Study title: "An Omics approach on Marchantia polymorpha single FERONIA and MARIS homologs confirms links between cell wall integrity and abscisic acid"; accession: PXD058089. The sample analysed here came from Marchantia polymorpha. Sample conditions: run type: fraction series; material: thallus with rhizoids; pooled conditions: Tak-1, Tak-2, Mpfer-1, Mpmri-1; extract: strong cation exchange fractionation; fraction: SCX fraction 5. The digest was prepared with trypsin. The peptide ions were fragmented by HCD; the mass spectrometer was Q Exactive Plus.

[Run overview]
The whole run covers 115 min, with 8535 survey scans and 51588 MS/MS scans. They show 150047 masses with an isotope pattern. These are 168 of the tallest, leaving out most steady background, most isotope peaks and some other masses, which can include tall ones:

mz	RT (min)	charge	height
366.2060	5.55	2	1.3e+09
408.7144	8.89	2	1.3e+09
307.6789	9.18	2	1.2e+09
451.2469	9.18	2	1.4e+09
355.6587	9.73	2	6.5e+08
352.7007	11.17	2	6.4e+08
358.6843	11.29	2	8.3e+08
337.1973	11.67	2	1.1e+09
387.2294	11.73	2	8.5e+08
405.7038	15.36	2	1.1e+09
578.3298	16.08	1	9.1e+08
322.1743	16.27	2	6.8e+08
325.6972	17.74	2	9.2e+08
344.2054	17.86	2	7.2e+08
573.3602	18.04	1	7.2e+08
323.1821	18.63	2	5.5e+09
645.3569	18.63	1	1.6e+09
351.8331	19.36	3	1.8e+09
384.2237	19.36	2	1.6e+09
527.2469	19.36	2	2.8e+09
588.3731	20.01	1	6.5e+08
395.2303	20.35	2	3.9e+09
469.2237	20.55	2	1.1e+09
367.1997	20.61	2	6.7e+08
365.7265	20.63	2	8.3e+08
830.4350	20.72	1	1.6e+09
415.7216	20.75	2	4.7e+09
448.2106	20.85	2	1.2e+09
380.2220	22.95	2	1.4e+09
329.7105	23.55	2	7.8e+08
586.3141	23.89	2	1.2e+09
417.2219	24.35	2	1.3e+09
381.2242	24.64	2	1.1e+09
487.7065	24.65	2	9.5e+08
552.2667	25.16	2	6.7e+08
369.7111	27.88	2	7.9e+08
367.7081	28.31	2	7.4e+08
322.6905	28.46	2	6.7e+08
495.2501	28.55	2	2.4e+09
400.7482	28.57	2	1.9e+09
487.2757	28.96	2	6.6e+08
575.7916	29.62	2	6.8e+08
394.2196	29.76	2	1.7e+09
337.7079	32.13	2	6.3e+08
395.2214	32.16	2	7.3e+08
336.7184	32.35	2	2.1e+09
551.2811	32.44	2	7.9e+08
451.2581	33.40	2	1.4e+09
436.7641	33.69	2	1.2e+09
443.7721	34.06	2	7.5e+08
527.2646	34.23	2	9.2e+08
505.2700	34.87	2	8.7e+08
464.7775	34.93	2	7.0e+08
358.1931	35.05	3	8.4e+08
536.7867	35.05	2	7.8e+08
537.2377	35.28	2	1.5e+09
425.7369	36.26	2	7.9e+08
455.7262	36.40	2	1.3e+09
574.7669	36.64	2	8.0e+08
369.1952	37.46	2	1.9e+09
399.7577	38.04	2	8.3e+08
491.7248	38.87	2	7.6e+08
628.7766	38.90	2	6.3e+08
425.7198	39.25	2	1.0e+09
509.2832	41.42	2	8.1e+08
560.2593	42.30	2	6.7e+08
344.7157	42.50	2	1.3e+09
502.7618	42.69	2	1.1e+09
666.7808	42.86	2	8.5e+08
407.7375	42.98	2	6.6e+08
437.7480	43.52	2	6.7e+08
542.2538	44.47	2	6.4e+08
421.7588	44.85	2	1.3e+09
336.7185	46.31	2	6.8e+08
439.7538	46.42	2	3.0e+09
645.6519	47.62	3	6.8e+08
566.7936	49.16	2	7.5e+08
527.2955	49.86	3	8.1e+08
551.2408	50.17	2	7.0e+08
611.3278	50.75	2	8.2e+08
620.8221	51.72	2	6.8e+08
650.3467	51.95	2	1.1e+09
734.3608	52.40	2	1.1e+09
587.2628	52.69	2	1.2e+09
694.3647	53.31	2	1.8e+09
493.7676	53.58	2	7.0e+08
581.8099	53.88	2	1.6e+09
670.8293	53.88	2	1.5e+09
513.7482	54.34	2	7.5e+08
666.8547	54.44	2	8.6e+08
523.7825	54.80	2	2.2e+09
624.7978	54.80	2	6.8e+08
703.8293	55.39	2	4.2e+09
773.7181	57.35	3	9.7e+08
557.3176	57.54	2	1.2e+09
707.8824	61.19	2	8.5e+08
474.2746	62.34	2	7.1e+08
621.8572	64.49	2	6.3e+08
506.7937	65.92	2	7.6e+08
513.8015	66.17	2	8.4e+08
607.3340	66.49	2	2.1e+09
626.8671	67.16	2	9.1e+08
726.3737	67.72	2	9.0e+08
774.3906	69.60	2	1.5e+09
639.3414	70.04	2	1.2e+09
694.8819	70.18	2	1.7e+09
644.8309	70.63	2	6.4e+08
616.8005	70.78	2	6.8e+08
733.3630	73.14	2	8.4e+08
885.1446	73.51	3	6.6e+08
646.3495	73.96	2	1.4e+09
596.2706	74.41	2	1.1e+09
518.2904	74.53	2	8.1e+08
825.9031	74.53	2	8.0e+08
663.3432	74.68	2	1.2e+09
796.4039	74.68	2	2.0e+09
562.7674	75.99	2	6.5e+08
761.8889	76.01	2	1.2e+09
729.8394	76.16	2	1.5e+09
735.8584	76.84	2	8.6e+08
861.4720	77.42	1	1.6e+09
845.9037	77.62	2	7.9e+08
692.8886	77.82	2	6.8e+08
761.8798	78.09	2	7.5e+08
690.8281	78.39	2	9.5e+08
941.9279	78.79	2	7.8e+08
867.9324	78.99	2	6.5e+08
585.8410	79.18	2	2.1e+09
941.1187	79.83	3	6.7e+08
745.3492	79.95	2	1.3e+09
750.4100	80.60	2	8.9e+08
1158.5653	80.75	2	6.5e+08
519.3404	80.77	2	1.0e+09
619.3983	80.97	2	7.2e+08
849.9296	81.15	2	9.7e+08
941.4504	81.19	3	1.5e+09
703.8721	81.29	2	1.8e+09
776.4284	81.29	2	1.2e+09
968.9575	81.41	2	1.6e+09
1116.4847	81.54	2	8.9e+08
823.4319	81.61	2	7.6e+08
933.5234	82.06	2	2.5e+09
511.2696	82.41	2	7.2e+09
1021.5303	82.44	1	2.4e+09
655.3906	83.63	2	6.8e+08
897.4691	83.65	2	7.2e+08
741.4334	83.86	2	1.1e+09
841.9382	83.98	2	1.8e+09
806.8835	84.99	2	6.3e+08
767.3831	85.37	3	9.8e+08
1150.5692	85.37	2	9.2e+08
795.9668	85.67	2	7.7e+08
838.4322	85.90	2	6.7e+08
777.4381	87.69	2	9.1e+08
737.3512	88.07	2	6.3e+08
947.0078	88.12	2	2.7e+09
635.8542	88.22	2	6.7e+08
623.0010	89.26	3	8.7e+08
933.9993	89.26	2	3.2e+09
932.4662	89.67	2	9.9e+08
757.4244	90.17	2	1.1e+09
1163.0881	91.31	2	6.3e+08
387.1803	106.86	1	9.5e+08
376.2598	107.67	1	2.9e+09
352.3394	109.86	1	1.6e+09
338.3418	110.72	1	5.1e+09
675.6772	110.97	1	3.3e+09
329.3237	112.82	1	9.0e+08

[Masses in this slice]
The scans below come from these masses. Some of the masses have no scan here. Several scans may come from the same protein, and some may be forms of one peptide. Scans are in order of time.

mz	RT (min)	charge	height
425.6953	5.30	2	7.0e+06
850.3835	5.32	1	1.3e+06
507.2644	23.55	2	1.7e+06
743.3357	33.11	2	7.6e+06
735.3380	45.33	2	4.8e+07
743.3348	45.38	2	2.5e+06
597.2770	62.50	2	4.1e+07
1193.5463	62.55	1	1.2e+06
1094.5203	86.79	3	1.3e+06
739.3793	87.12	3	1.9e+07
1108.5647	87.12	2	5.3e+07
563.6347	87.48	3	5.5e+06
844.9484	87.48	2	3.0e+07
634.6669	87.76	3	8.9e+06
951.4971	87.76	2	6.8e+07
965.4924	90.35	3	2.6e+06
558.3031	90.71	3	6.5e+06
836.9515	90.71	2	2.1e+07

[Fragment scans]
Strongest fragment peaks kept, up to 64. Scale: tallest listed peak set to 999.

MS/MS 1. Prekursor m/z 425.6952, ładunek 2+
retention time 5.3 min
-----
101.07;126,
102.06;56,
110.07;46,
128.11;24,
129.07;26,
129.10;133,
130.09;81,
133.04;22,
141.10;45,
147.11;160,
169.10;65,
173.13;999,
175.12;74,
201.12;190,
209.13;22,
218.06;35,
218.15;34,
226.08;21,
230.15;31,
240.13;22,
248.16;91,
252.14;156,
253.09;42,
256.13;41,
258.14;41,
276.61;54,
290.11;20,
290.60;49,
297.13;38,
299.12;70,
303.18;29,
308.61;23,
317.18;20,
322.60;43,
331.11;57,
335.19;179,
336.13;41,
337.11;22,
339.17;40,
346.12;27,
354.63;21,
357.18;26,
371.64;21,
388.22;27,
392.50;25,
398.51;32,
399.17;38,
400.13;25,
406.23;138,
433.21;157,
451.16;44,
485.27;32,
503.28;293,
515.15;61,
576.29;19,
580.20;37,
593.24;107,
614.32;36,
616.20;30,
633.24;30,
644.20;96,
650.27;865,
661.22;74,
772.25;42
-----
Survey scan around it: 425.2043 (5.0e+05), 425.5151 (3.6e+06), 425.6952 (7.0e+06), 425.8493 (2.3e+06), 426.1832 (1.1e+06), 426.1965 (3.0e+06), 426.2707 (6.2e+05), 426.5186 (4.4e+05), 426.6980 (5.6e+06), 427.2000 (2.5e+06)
First choice: SLGC(cam)GNSR 95%
Peak labels: imm C(cam) at 133.04, a2 at 173.13, y1 at 175.12, b2 at 201.12, int GC(cam) at 218.06, a3 at 230.15, b3-H2O at 240.13, b3 at 258.14, y5^2+ at 297.13, y4 at 433.21, y5 at 593.24, y6-NH3 at 633.24, y6 at 650.27
Likely co-fragmented peptide: M(ox)DHDEQPASTK (3+, m/z 425.52): y1 at 147.11, y2 at 248.16, y3 at 335.19, b3 at 400.13, y4 at 406.23, y5 at 503.28, b4 at 515.15, b5 at 644.20, b6 at 772.25

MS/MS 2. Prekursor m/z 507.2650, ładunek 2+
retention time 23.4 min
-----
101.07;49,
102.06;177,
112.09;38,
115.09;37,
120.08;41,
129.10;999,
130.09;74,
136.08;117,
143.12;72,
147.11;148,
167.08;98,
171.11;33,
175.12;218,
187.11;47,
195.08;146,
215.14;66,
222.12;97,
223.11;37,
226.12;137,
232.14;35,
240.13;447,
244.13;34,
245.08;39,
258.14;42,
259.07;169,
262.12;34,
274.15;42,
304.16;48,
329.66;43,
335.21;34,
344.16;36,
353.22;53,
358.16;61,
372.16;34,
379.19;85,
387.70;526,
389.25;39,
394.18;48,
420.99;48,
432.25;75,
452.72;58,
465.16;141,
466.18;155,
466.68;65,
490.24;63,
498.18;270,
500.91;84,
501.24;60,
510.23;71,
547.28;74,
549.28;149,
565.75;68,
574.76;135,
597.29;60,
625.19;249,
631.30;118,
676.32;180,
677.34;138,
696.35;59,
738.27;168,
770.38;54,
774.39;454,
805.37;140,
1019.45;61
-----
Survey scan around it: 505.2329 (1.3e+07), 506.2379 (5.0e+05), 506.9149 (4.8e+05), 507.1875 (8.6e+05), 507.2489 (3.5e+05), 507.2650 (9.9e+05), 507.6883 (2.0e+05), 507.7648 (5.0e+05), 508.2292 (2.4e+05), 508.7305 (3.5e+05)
First choice: (pyro)-QKPQC(cam)TLR 99%
Peak labels: imm Q at 101.07, imm R-NH3 at 112.09, y1 at 175.12, b2-H2O at 222.12, b2-NH3 at 223.11, b2 at 240.13, y6-NH3^2+ at 379.19, y6^2+ at 387.70, y3 at 389.25, y4 at 549.28, y5 at 677.34, y6 at 774.39
Likely co-fragmented peptide: EKIEDVEEDKER (3+, m/z 506.92): b2 at 258.14, y2 at 304.16, y3 at 432.25, y4 at 547.28, y5 at 676.32, y6 at 805.37

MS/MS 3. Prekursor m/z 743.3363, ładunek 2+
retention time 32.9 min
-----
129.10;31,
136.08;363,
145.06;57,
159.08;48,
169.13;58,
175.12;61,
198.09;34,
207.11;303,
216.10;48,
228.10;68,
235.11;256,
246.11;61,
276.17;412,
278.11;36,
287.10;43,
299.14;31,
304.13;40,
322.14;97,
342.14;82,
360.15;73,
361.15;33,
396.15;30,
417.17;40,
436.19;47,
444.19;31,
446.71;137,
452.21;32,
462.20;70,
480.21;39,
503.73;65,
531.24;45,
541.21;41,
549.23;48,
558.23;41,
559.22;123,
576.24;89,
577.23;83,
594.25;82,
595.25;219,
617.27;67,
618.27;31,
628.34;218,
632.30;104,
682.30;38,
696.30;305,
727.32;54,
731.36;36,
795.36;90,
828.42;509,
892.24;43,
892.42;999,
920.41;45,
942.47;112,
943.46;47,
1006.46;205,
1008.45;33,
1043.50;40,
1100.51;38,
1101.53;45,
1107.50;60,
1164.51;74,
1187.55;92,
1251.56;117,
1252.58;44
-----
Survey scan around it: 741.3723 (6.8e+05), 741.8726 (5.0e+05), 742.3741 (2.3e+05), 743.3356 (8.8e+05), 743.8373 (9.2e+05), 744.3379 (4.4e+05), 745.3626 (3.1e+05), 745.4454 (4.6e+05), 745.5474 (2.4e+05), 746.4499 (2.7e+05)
First choice: YASGTNPVTGM(ox)DTR 99%
Peak labels: imm Y at 136.08, int SG at 145.06, int AS at 159.08, y1 at 175.12, int TN-H2O at 198.09, a2 at 207.11, int TN at 216.10, int SGT-H2O at 228.10, b2 at 235.11, int SGT at 246.11, y2 at 276.17, b3-H2O at 304.13, b3 at 322.14, int SGTN at 360.15, b4-H2O at 361.15, y8^2+ at 446.71, b5-H2O at 462.20, b5 at 480.21, y9^2+ at 503.73, b6-H2O at 576.24, b6-NH3 at 577.23, b6 at 594.25, y5 at 595.25, y12-H2O^2+ at 617.27, y6-CH4SO at 632.30, y6 at 696.30, y7-CH4SO at 731.36, y7 at 795.36, y8-CH4SO at 828.42, y8 at 892.42, y9-CH4SO at 942.47, y9 at 1006.46, y10-CH4SO at 1043.50, y10 at 1107.50, y11 at 1164.51, y12 at 1251.56

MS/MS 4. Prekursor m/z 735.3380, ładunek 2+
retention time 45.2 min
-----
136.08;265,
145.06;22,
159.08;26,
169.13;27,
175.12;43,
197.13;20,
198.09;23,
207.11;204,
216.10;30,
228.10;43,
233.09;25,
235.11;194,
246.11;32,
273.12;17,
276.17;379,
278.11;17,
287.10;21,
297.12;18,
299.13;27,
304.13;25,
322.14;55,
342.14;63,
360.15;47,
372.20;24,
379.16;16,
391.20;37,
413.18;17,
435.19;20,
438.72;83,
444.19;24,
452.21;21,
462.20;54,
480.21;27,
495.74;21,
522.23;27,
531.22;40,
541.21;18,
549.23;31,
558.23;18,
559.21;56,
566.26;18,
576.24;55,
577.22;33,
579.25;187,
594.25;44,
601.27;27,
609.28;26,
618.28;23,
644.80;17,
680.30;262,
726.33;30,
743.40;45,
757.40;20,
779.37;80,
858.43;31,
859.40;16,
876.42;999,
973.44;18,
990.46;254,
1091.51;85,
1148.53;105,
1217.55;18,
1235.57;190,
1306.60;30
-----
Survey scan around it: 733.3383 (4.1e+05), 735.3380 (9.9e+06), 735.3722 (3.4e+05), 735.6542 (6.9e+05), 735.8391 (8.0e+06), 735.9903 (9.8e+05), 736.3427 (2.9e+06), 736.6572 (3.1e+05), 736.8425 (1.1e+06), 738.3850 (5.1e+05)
Against scan 3, the neutral mass is about 16.00 Da lighter. The peaks in common include scan 3's b2, b3, b5, b6, y1 and y2. Shifted by that mass, divided by the ion's charge: scan 3's y5 to 579.25, y6 to 680.30, y7 to 779.37, y8 to 876.42, y8^2+ to 438.72.
First choice: YASGTNPVTGMDTR 99%
Peak labels: imm Y at 136.08, int SG at 145.06, int AS at 159.08, int PV-CO at 169.13, y1 at 175.12, int PV at 197.13, int TN-H2O at 198.09, a2 at 207.11, int TN at 216.10, int SGT-H2O at 228.10, b2 at 235.11, int SGT at 246.11, int GTN at 273.12, y2 at 276.17, b3-H2O at 304.13, b3 at 322.14, int SGTN at 360.15, b4 at 379.16, y8^2+ at 438.72, a5 at 452.21, b5-H2O at 462.20, b5 at 480.21, y9^2+ at 495.74, y4 at 522.23, y11-NH3^2+ at 566.26, b6-H2O at 576.24, b6-NH3 at 577.22, y5 at 579.25, b6 at 594.25, int PVTGMD at 601.27, y12-H2O^2+ at 609.28, y12^2+ at 618.28, y13-H2O^2+ at 644.80, y6 at 680.30, p-H2O^2+ at 726.33, y7 at 779.37, y8-NH3 at 859.40, y8 at 876.42, y9-NH3 at 973.44, y9 at 990.46, y10 at 1091.51, y11 at 1148.53, y12-H2O at 1217.55, y12 at 1235.57, y13 at 1306.60

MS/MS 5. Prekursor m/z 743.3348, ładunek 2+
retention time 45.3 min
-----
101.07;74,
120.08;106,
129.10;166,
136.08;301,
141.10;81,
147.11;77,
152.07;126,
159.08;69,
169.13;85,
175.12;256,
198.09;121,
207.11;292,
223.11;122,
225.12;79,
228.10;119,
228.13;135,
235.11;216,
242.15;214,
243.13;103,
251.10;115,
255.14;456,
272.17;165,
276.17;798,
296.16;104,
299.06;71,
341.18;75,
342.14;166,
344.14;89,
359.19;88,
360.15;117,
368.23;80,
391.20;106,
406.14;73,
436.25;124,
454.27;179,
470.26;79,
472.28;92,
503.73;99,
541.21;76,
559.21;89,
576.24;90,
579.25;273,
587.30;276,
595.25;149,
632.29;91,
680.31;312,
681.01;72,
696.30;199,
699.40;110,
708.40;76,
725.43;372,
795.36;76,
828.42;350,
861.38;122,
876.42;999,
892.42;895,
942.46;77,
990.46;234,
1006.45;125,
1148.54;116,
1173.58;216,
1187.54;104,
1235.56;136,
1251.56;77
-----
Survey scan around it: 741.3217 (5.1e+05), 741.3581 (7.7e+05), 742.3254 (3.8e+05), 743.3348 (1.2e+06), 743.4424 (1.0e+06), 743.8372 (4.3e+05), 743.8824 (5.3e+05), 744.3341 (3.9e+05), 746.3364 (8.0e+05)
The same precursor as scan 3, but 12 min later. Recurring here: scan 3's y2, y5, y6, y7, y8, y9, y9^2+ and y12.
First choice: YASGTNPVTGM(ox)DTR 99%
Peak labels: imm Y at 136.08, y1 at 175.12, a2 at 207.11, b2 at 235.11, y2 at 276.17, int SGTN at 360.15, y3 at 391.20, y9^2+ at 503.73, b6-H2O at 576.24, y5 at 595.25, y6-CH4SO at 632.29, y6 at 696.30, y7 at 795.36, y8-CH4SO at 828.42, y8 at 892.42, y9-CH4SO at 942.46, y9 at 1006.45, y12 at 1251.56

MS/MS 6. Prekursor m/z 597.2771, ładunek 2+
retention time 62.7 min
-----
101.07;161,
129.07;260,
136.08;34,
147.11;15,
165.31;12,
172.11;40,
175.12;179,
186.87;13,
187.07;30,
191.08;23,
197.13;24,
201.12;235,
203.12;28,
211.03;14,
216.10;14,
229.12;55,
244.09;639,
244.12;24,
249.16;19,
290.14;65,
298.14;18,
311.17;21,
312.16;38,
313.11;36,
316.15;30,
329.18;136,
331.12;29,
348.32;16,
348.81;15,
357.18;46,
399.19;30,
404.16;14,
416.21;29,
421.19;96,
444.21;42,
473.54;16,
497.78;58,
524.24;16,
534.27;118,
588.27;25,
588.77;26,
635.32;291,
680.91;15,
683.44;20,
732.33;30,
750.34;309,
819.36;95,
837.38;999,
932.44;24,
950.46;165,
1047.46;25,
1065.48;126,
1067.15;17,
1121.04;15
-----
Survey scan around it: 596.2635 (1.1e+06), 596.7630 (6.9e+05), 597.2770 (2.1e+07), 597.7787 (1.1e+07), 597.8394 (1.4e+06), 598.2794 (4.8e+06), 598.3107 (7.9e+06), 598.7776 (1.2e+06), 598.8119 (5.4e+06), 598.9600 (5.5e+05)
First choice: GADLSDTLMDR 99%
Peak labels: a2 at 101.07, b2 at 129.07, y1 at 175.12, int AD at 187.07, int LS at 201.12, a3 at 216.10, int DL at 229.12, b3 at 244.09, y2 at 290.14, int DLS-H2O at 298.14, int DLS at 316.15, a4 at 329.18, b4 at 357.18, y3-NH3 at 404.16, a5 at 416.21, y3 at 421.19, b5 at 444.21, y9-H2O^2+ at 524.24, y4 at 534.27, p-H2O^2+ at 588.27, p-NH3^2+ at 588.77, y5 at 635.32, y6-H2O at 732.33, y6 at 750.34, y7 at 837.38, y8 at 950.46, y9 at 1065.48

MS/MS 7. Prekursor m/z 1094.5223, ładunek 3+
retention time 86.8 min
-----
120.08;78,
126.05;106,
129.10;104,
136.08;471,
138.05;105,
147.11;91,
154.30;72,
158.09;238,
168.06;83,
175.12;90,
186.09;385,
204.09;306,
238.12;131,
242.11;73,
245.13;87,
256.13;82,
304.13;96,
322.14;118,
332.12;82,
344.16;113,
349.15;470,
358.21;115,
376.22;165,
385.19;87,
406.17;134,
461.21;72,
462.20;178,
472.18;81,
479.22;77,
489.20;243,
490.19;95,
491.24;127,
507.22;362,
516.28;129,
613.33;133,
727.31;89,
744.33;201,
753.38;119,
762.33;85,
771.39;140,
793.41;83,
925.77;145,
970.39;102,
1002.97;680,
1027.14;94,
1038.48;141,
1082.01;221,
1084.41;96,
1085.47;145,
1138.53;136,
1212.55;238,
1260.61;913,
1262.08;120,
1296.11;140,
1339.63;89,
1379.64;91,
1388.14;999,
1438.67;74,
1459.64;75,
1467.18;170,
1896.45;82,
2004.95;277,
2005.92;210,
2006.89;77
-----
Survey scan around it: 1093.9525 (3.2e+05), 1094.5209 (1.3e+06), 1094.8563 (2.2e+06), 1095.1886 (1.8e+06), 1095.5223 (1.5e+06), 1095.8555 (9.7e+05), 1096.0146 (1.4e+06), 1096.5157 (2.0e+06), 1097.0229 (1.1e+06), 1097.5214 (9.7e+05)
First choice: NAYGTPSAPFLSAPPEQLLDKNGFC(cam)DDATGK 99%
Peak labels: imm F at 120.08, y1-H2O at 129.10, imm Y at 136.08, y1 at 147.11, a2 at 158.09, b2 at 186.09, int GTP-H2O at 238.12, int PF at 245.13, int GTP at 256.13, int YGT-H2O at 304.13, int YGT at 322.14, b3-NH3 at 332.12, b3 at 349.15, y4-H2O at 358.21, y4 at 376.22, b4 at 406.17, a5 at 479.22, b5-H2O at 489.20, b5-NH3 at 490.19, y5 at 491.24, b5 at 507.22, int PFLSA at 516.28, int PSAPFL at 613.33, b8-H2O at 744.33, b8 at 762.33, y9 at 970.39, y18^2+ at 1002.97, y19^2+ at 1038.48, y20^2+ at 1082.01, y10 at 1084.41, y21^2+ at 1138.53, y11 at 1212.55, y23^2+ at 1260.61, y24^2+ at 1296.11, y25^2+ at 1339.63, y26-NH3^2+ at 1379.64, y26^2+ at 1388.14, y27^2+ at 1438.67, y28^2+ at 1467.18, y18 at 2004.95

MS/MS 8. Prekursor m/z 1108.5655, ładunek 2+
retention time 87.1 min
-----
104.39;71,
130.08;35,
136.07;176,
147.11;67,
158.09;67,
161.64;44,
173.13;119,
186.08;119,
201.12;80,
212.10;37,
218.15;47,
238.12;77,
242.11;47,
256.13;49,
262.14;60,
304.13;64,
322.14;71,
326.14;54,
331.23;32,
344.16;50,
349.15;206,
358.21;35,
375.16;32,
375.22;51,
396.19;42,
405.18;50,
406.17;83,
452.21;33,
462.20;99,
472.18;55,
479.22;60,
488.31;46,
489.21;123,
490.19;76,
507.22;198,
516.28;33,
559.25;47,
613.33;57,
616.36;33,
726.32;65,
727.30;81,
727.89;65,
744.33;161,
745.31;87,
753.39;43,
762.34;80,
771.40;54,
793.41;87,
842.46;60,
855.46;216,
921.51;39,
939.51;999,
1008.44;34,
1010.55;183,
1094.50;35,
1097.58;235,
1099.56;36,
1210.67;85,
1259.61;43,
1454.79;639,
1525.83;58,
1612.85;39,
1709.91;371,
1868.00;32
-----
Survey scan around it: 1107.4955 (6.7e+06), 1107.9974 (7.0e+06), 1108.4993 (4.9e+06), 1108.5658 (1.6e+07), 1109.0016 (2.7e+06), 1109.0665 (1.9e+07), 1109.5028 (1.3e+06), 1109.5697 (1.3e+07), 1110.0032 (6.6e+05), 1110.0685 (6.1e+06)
Against scan 7, the neutral mass is about 1065.43 Da lighter. The peaks in common include that scan's b3, b4, b5 and b8. Shifted by that mass, divided by the ion's charge: that scan's y18 to 939.51 (y8 here), y23^2+ to 727.89 (y13^2+ here).
First choice: NAYGTPSAPFLSAPPEQLLDK 99%
Peak labels: imm Y at 136.07, a2 at 158.09, int LS at 201.12, int GTP-H2O at 238.12, int GTP at 256.13, y2 at 262.14, int YGT-H2O at 304.13, int YGT at 322.14, b3 at 349.15, int PFL at 358.21, y3 at 375.22, b4 at 406.17, int PPEQ at 452.21, a5 at 479.22, y4 at 488.31, b5-H2O at 489.21, b5-NH3 at 490.19, b5 at 507.22, int PFLSA at 516.28, int PSAPFL at 613.33, y5 at 616.36, y13^2+ at 727.89, b8-H2O at 744.33, b8-NH3 at 745.31, b8 at 762.34, y7 at 842.46, y16^2+ at 855.46, y8-H2O at 921.51, y8 at 939.51, y9 at 1010.55, y10 at 1097.58, p-H2O^2+ at 1099.56, y11 at 1210.67, b13-H2O at 1259.61, y13 at 1454.79, y14 at 1525.83, y15 at 1612.85, y16 at 1709.91

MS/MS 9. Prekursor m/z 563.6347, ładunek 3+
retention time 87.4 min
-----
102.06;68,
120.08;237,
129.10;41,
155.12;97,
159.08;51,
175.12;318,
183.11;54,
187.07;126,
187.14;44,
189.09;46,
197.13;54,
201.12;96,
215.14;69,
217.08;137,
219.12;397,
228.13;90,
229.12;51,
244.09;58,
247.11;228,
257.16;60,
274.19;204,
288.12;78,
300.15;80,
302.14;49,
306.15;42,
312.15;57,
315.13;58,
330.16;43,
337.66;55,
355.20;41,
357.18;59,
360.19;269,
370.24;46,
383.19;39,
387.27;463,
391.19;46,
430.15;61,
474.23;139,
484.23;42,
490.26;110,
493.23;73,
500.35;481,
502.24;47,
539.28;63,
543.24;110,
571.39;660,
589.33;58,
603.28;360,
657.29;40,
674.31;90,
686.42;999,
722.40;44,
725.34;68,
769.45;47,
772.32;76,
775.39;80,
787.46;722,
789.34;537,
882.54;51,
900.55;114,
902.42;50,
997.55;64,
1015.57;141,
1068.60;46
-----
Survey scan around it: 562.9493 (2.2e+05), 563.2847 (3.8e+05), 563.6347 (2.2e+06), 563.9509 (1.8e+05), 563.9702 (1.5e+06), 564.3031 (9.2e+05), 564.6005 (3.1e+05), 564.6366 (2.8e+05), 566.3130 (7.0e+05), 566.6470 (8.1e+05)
First choice: M(ox)VLNEADLTDALLVR 99%
Peak labels: imm E at 102.06, int AD-CO at 159.08, y1 at 175.12, b2-CH4SO at 183.11, int AD at 187.07, int LT-CO at 187.14, int TD-CO at 189.09, int LT-H2O at 197.13, int DL-CO at 201.12, int LT at 215.14, int TD at 217.08, a2 at 219.12, int LN at 228.13, int DL at 229.12, int NE at 244.09, b2 at 247.11, y2-NH3 at 257.16, y2 at 274.19, int TDA at 288.12, int ADL at 300.15, int DLT-H2O at 312.15, int NEA at 315.13, int DLT at 330.16, int LNE at 357.18, b3 at 360.19, y3-NH3 at 370.24, y3 at 387.27, int NEAD at 430.15, b4 at 474.23, y4 at 500.35, b5-CH4SO at 539.28, y5 at 571.39, b5 at 603.28, b6-NH3 at 657.29, b6 at 674.31, y6 at 686.42, b7-CH4SO at 725.34, y7-H2O at 769.45, b7-NH3 at 772.32, y7 at 787.46, b7 at 789.34, y8-H2O at 882.54, y8 at 900.55, b8 at 902.42, y9 at 1015.57, y10-H2O at 1068.60

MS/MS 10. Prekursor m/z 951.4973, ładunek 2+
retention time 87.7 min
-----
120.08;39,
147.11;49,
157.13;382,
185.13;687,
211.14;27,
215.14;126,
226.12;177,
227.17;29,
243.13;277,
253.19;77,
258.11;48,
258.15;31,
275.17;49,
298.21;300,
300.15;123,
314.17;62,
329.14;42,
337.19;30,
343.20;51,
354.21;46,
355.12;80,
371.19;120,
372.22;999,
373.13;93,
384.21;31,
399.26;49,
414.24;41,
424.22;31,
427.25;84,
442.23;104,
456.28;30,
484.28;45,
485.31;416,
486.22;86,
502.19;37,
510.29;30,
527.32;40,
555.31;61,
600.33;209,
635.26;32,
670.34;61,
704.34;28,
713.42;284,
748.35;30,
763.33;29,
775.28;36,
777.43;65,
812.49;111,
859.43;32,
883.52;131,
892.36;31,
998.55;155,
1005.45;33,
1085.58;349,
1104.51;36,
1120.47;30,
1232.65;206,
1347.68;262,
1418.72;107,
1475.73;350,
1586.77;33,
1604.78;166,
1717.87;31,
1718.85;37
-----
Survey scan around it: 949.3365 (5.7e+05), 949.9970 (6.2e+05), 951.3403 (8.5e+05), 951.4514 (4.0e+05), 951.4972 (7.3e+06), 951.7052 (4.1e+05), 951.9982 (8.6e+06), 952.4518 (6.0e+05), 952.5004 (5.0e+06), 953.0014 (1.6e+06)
First choice: AIIEGADFSDAVLDLPQK 99%
Peak labels: imm F at 120.08, y1 at 147.11, a2 at 157.13, b2 at 185.13, int LP at 211.14, int IE-CO at 215.14, int PQ at 226.12, int II at 227.17, int IE at 243.13, int EGA at 258.11, y2-NH3 at 258.15, y2 at 275.17, b3 at 298.21, int IEG at 300.15, y3-H2O at 354.21, int IEGA at 371.19, y3 at 372.22, int EGAD at 373.13, a4 at 399.26, b4 at 427.25, a5 at 456.28, b5 at 484.28, y4 at 485.31, a6 at 527.32, b6 at 555.31, y5 at 600.33, b7 at 670.34, y6 at 713.42, y7 at 812.49, y16^2+ at 859.43, y8 at 883.52, y9 at 998.55, y10 at 1085.58, y11 at 1232.65, y12 at 1347.68, y13 at 1418.72, y14 at 1475.73, y15-H2O at 1586.77, y15 at 1604.78, y16 at 1717.87

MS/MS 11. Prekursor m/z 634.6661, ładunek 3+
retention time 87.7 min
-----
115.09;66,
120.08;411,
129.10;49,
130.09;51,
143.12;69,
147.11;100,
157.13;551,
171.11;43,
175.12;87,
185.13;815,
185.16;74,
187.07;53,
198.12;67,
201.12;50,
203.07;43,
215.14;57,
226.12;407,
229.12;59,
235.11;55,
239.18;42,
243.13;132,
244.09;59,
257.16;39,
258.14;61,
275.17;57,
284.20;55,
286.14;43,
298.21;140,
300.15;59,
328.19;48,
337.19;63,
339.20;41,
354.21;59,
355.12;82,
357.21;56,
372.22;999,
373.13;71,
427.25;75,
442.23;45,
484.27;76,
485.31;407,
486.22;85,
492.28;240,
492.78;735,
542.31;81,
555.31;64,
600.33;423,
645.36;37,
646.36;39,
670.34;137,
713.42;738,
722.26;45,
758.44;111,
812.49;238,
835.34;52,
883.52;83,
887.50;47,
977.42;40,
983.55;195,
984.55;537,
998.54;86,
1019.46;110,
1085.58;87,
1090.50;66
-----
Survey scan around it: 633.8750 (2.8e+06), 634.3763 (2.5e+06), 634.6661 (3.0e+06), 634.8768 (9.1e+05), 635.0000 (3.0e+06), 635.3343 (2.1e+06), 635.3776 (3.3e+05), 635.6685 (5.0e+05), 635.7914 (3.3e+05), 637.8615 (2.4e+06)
Same neutral mass as scan 10, in a different charge state and at about the same time. The peaks in common include scan 10's y3, y4, y5, y6, y7, y8, y9 and y10.
First choice: AIIEGADFSDAVLDLPQK 99%
Peak labels: imm F at 120.08, y1-H2O at 129.10, y1-NH3 at 130.09, int AV-CO at 143.12, y1 at 147.11, a2 at 157.13, int AV at 171.11, b2 at 185.13, int EG at 187.07, int PQ-CO at 198.12, int LD-CO at 201.12, int SD at 203.07, int IE-CO at 215.14, int PQ at 226.12, int LD at 229.12, int FS at 235.11, int IE at 243.13, int GAD at 244.09, y2-H2O at 257.16, y2-NH3 at 258.14, y2 at 275.17, int DAV at 286.14, b3 at 298.21, int IEG at 300.15, int VLD at 328.19, int LPQ at 339.20, y3-H2O at 354.21, y6^2+ at 357.21, y3 at 372.22, int EGAD at 373.13, b4 at 427.25, y4 at 485.31, b6 at 555.31, y5 at 600.33, b7 at 670.34, y6 at 713.42, y7 at 812.49, y8 at 883.52, y9 at 998.54, b10 at 1019.46, y10 at 1085.58, b11 at 1090.50
Likely co-fragmented peptide: LAVPQLEDIIR (2+, m/z 633.87): y1 at 175.12, b3 at 284.20, y5 at 645.36, y6 at 758.44, y8 at 983.55

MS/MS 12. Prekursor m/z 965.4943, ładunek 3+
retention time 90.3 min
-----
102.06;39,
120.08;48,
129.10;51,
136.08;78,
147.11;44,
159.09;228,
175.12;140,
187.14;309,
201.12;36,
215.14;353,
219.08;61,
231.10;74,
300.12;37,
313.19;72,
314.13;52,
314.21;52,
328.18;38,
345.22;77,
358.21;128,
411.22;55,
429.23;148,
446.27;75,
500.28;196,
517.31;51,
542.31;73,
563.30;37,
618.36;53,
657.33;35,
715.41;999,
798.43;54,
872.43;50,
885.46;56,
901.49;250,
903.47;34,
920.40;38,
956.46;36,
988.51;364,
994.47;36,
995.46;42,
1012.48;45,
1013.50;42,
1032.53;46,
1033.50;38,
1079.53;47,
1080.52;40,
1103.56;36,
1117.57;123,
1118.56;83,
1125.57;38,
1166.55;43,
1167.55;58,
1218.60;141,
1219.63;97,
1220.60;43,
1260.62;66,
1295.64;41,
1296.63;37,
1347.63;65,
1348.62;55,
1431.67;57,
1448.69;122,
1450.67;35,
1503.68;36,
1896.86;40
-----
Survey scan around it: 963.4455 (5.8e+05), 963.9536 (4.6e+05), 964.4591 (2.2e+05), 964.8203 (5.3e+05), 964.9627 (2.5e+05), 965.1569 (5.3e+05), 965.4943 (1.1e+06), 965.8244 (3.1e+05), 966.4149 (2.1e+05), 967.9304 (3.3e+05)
First choice: TIVDISNEGTLSTLTETESWPTATAVR selected as M+2 99%
Peak labels: imm E at 102.06, imm W at 159.09, y1 at 175.12, a2 at 187.14, int IS at 201.12, b2 at 215.14, int TE at 231.10, b3 at 314.21, int IVD at 328.18, y3 at 345.22, y7^2+ at 358.21, b4-H2O at 411.22, b4 at 429.23, y4 at 446.27, y5-NH3 at 500.28, y5 at 517.31, b5 at 542.31, y6 at 618.36, y7 at 715.41, b8 at 872.43, y8 at 901.49, y9 at 988.51, b10-H2O at 1012.48, y10 at 1117.57, b11-H2O at 1125.57, y22-NH3^2+ at 1167.55, y11 at 1218.60, y12 at 1347.63, y13-NH3 at 1431.67, y13 at 1448.69

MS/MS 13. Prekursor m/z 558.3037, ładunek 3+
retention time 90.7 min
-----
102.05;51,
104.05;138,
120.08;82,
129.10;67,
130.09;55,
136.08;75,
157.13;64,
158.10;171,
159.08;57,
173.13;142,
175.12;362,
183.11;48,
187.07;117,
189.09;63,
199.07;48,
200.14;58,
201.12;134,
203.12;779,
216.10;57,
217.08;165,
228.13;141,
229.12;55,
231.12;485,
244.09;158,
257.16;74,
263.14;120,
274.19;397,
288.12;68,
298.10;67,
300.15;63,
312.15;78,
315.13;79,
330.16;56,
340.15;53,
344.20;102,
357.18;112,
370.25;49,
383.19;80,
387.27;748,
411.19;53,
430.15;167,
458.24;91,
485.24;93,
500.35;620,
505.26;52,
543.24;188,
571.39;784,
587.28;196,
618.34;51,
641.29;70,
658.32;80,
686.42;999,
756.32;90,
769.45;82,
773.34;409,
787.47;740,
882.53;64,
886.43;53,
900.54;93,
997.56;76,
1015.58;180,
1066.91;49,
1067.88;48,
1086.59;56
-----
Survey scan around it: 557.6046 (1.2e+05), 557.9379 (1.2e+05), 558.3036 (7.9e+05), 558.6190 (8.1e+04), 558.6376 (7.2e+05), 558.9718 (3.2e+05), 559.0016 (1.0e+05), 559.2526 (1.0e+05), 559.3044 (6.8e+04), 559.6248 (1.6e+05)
Relative to scan 9, this peptide measures about 15.99 Da lighter. The peaks in common include that scan's y2, y3, y4, y5, y6, y7, y8 and y9. Shifted by that mass: that scan's b2 to 231.12, b3 to 344.20, b4 to 458.24, b5 to 587.28, b6 to 658.32.
First choice: MVLNEADLTDALLVR 99%
Peak labels: imm E at 102.05, imm M at 104.05, int AD-CO at 159.08, y1 at 175.12, int AD at 187.07, int TD-CO at 189.09, int TD-H2O at 199.07, int LN-CO at 200.14, int DL-CO at 201.12, a2 at 203.12, int NE-CO at 216.10, int TD at 217.08, int LN at 228.13, int DL at 229.12, b2 at 231.12, int NE at 244.09, y2-NH3 at 257.16, y2 at 274.19, int TDA at 288.12, int ADL at 300.15, int DLT-H2O at 312.15, int NEA at 315.13, int DLT at 330.16, b3 at 344.20, int LNE at 357.18, y3-NH3 at 370.25, y3 at 387.27, int NEAD at 430.15, b4 at 458.24, y4 at 500.35, y5 at 571.39, b5 at 587.28, b6-NH3 at 641.29, b6 at 658.32, y6 at 686.42, b7-NH3 at 756.32, y7-H2O at 769.45, b7 at 773.34, y7 at 787.47, y8-H2O at 882.53, b8 at 886.43, y8 at 900.54, y9-H2O at 997.56, y9 at 1015.58

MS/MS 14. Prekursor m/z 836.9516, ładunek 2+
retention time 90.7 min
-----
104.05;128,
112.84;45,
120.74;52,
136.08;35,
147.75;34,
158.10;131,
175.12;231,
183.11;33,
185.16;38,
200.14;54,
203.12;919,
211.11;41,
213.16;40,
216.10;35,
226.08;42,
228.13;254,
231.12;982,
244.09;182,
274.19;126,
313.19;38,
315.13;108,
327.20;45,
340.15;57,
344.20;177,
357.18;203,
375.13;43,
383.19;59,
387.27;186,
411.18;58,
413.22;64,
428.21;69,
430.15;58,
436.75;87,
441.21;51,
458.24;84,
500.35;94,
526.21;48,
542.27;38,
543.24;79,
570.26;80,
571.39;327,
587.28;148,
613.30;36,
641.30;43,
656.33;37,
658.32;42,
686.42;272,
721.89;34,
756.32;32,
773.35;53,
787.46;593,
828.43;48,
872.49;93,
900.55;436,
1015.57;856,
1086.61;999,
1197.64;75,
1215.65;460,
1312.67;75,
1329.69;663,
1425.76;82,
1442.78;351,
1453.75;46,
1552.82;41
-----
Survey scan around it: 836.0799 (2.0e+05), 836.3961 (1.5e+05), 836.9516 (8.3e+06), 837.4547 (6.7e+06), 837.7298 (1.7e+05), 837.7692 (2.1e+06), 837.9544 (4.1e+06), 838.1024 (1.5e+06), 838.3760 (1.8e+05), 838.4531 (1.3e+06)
Same neutral mass as scan 13, at another charge and at about the same time. Recurring here: scan 13's y2, y3, y4, y5, y6, y7, y8 and y9.
First choice: MVLNEADLTDALLVR 99%
Peak labels: imm M at 104.05, y1 at 175.12, int VL-CO at 185.16, int LN-CO at 200.14, a2 at 203.12, int VL at 213.16, int NE-CO at 216.10, int NE-H2O at 226.08, int LN at 228.13, b2 at 231.12, int NE at 244.09, y2 at 274.19, int NEA at 315.13, int VLN at 327.20, b3 at 344.20, int LNE at 357.18, y3 at 387.27, int LNEA at 428.21, int NEAD at 430.15, b4-NH3 at 441.21, b4 at 458.24, y4 at 500.35, b5-NH3 at 570.26, y5 at 571.39, b5 at 587.28, b6-NH3 at 641.30, b6 at 658.32, y6 at 686.42, y13^2+ at 721.89, b7-NH3 at 756.32, b7 at 773.35, y7 at 787.46, p-NH3^2+ at 828.43, y8 at 900.55, y9 at 1015.57, y10 at 1086.61, y11-H2O at 1197.64, y11 at 1215.65, y12-NH3 at 1312.67, y12 at 1329.69, y13-NH3 at 1425.76, y13 at 1442.78

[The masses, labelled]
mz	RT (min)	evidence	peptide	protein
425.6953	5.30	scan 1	SLGC(cam)GNSR	Thylakoid lumenal protein TL20.3, chloroplastic (A0A2R6WJW6)
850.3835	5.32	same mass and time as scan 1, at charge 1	SLGC(cam)GNSR	Thylakoid lumenal protein TL20.3, chloroplastic (A0A2R6WJW6)
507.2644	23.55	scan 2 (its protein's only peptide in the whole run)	(pyro)-QKPQC(cam)TLR	DUF2470 domain-containing protein (A0AAF6AL14) (rests on one peptide)
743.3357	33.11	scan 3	YASGTNPVTGM(ox)DTR	Thylakoid lumenal protein TL20.3, chloroplastic (A0A2R6WJW6)
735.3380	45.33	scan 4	YASGTNPVTGMDTR	Thylakoid lumenal protein TL20.3, chloroplastic (A0A2R6WJW6)
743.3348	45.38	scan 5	YASGTNPVTGM(ox)DTR	Thylakoid lumenal protein TL20.3, chloroplastic (A0A2R6WJW6)
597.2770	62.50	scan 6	GADLSDTLMDR	Thylakoid lumenal protein TL20.3, chloroplastic (A0A2R6WJW6)
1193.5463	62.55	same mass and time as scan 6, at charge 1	GADLSDTLMDR	Thylakoid lumenal protein TL20.3, chloroplastic (A0A2R6WJW6)
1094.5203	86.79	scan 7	NAYGTPSAPFLSAPPEQLLDKNGFC(cam)DDATGK	Thylakoid lumenal protein TL20.3, chloroplastic (A0A2R6WJW6)
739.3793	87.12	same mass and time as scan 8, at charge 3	NAYGTPSAPFLSAPPEQLLDK	Thylakoid lumenal protein TL20.3, chloroplastic (A0A2R6WJW6)
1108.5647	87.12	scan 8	NAYGTPSAPFLSAPPEQLLDK	Thylakoid lumenal protein TL20.3, chloroplastic (A0A2R6WJW6)
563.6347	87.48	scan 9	M(ox)VLNEADLTDALLVR	Thylakoid lumenal protein TL20.3, chloroplastic (A0A2R6WJW6)
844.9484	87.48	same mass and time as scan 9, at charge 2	M(ox)VLNEADLTDALLVR	Thylakoid lumenal protein TL20.3, chloroplastic (A0A2R6WJW6)
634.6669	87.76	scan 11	AIIEGADFSDAVLDLPQK	Thylakoid lumenal protein TL20.3, chloroplastic (A0A2R6WJW6)
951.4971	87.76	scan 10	AIIEGADFSDAVLDLPQK	Thylakoid lumenal protein TL20.3, chloroplastic (A0A2R6WJW6)
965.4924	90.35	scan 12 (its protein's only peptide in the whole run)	TIVDISNEGTLSTLTETESWPTATAVR selected as M+2	DUF2470 domain-containing protein (A0AAF6AL14) (rests on one peptide)
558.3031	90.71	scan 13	MVLNEADLTDALLVR	Thylakoid lumenal protein TL20.3, chloroplastic (A0A2R6WJW6)
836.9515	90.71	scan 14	MVLNEADLTDALLVR	Thylakoid lumenal protein TL20.3, chloroplastic (A0A2R6WJW6)

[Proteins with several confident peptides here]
- Scans 1, 3, 4, 5, 6, 7, 8, 9, 10, 11, 13 and 14: 7 peptides of Thylakoid lumenal protein TL20.3, chloroplastic (MARPO_0083s0077, A0A2R6WJW6). These scans cover residues 164-189, 200-217, 223-236, 238-245 and 247-277 of its 284 residues.
- Scans 2 and 12: 2 peptides of DUF2470 domain-containing protein (Mp_1g03280, A0AAF6AL14). These scans cover residues 110-136 and 177-184 of its 360 residues.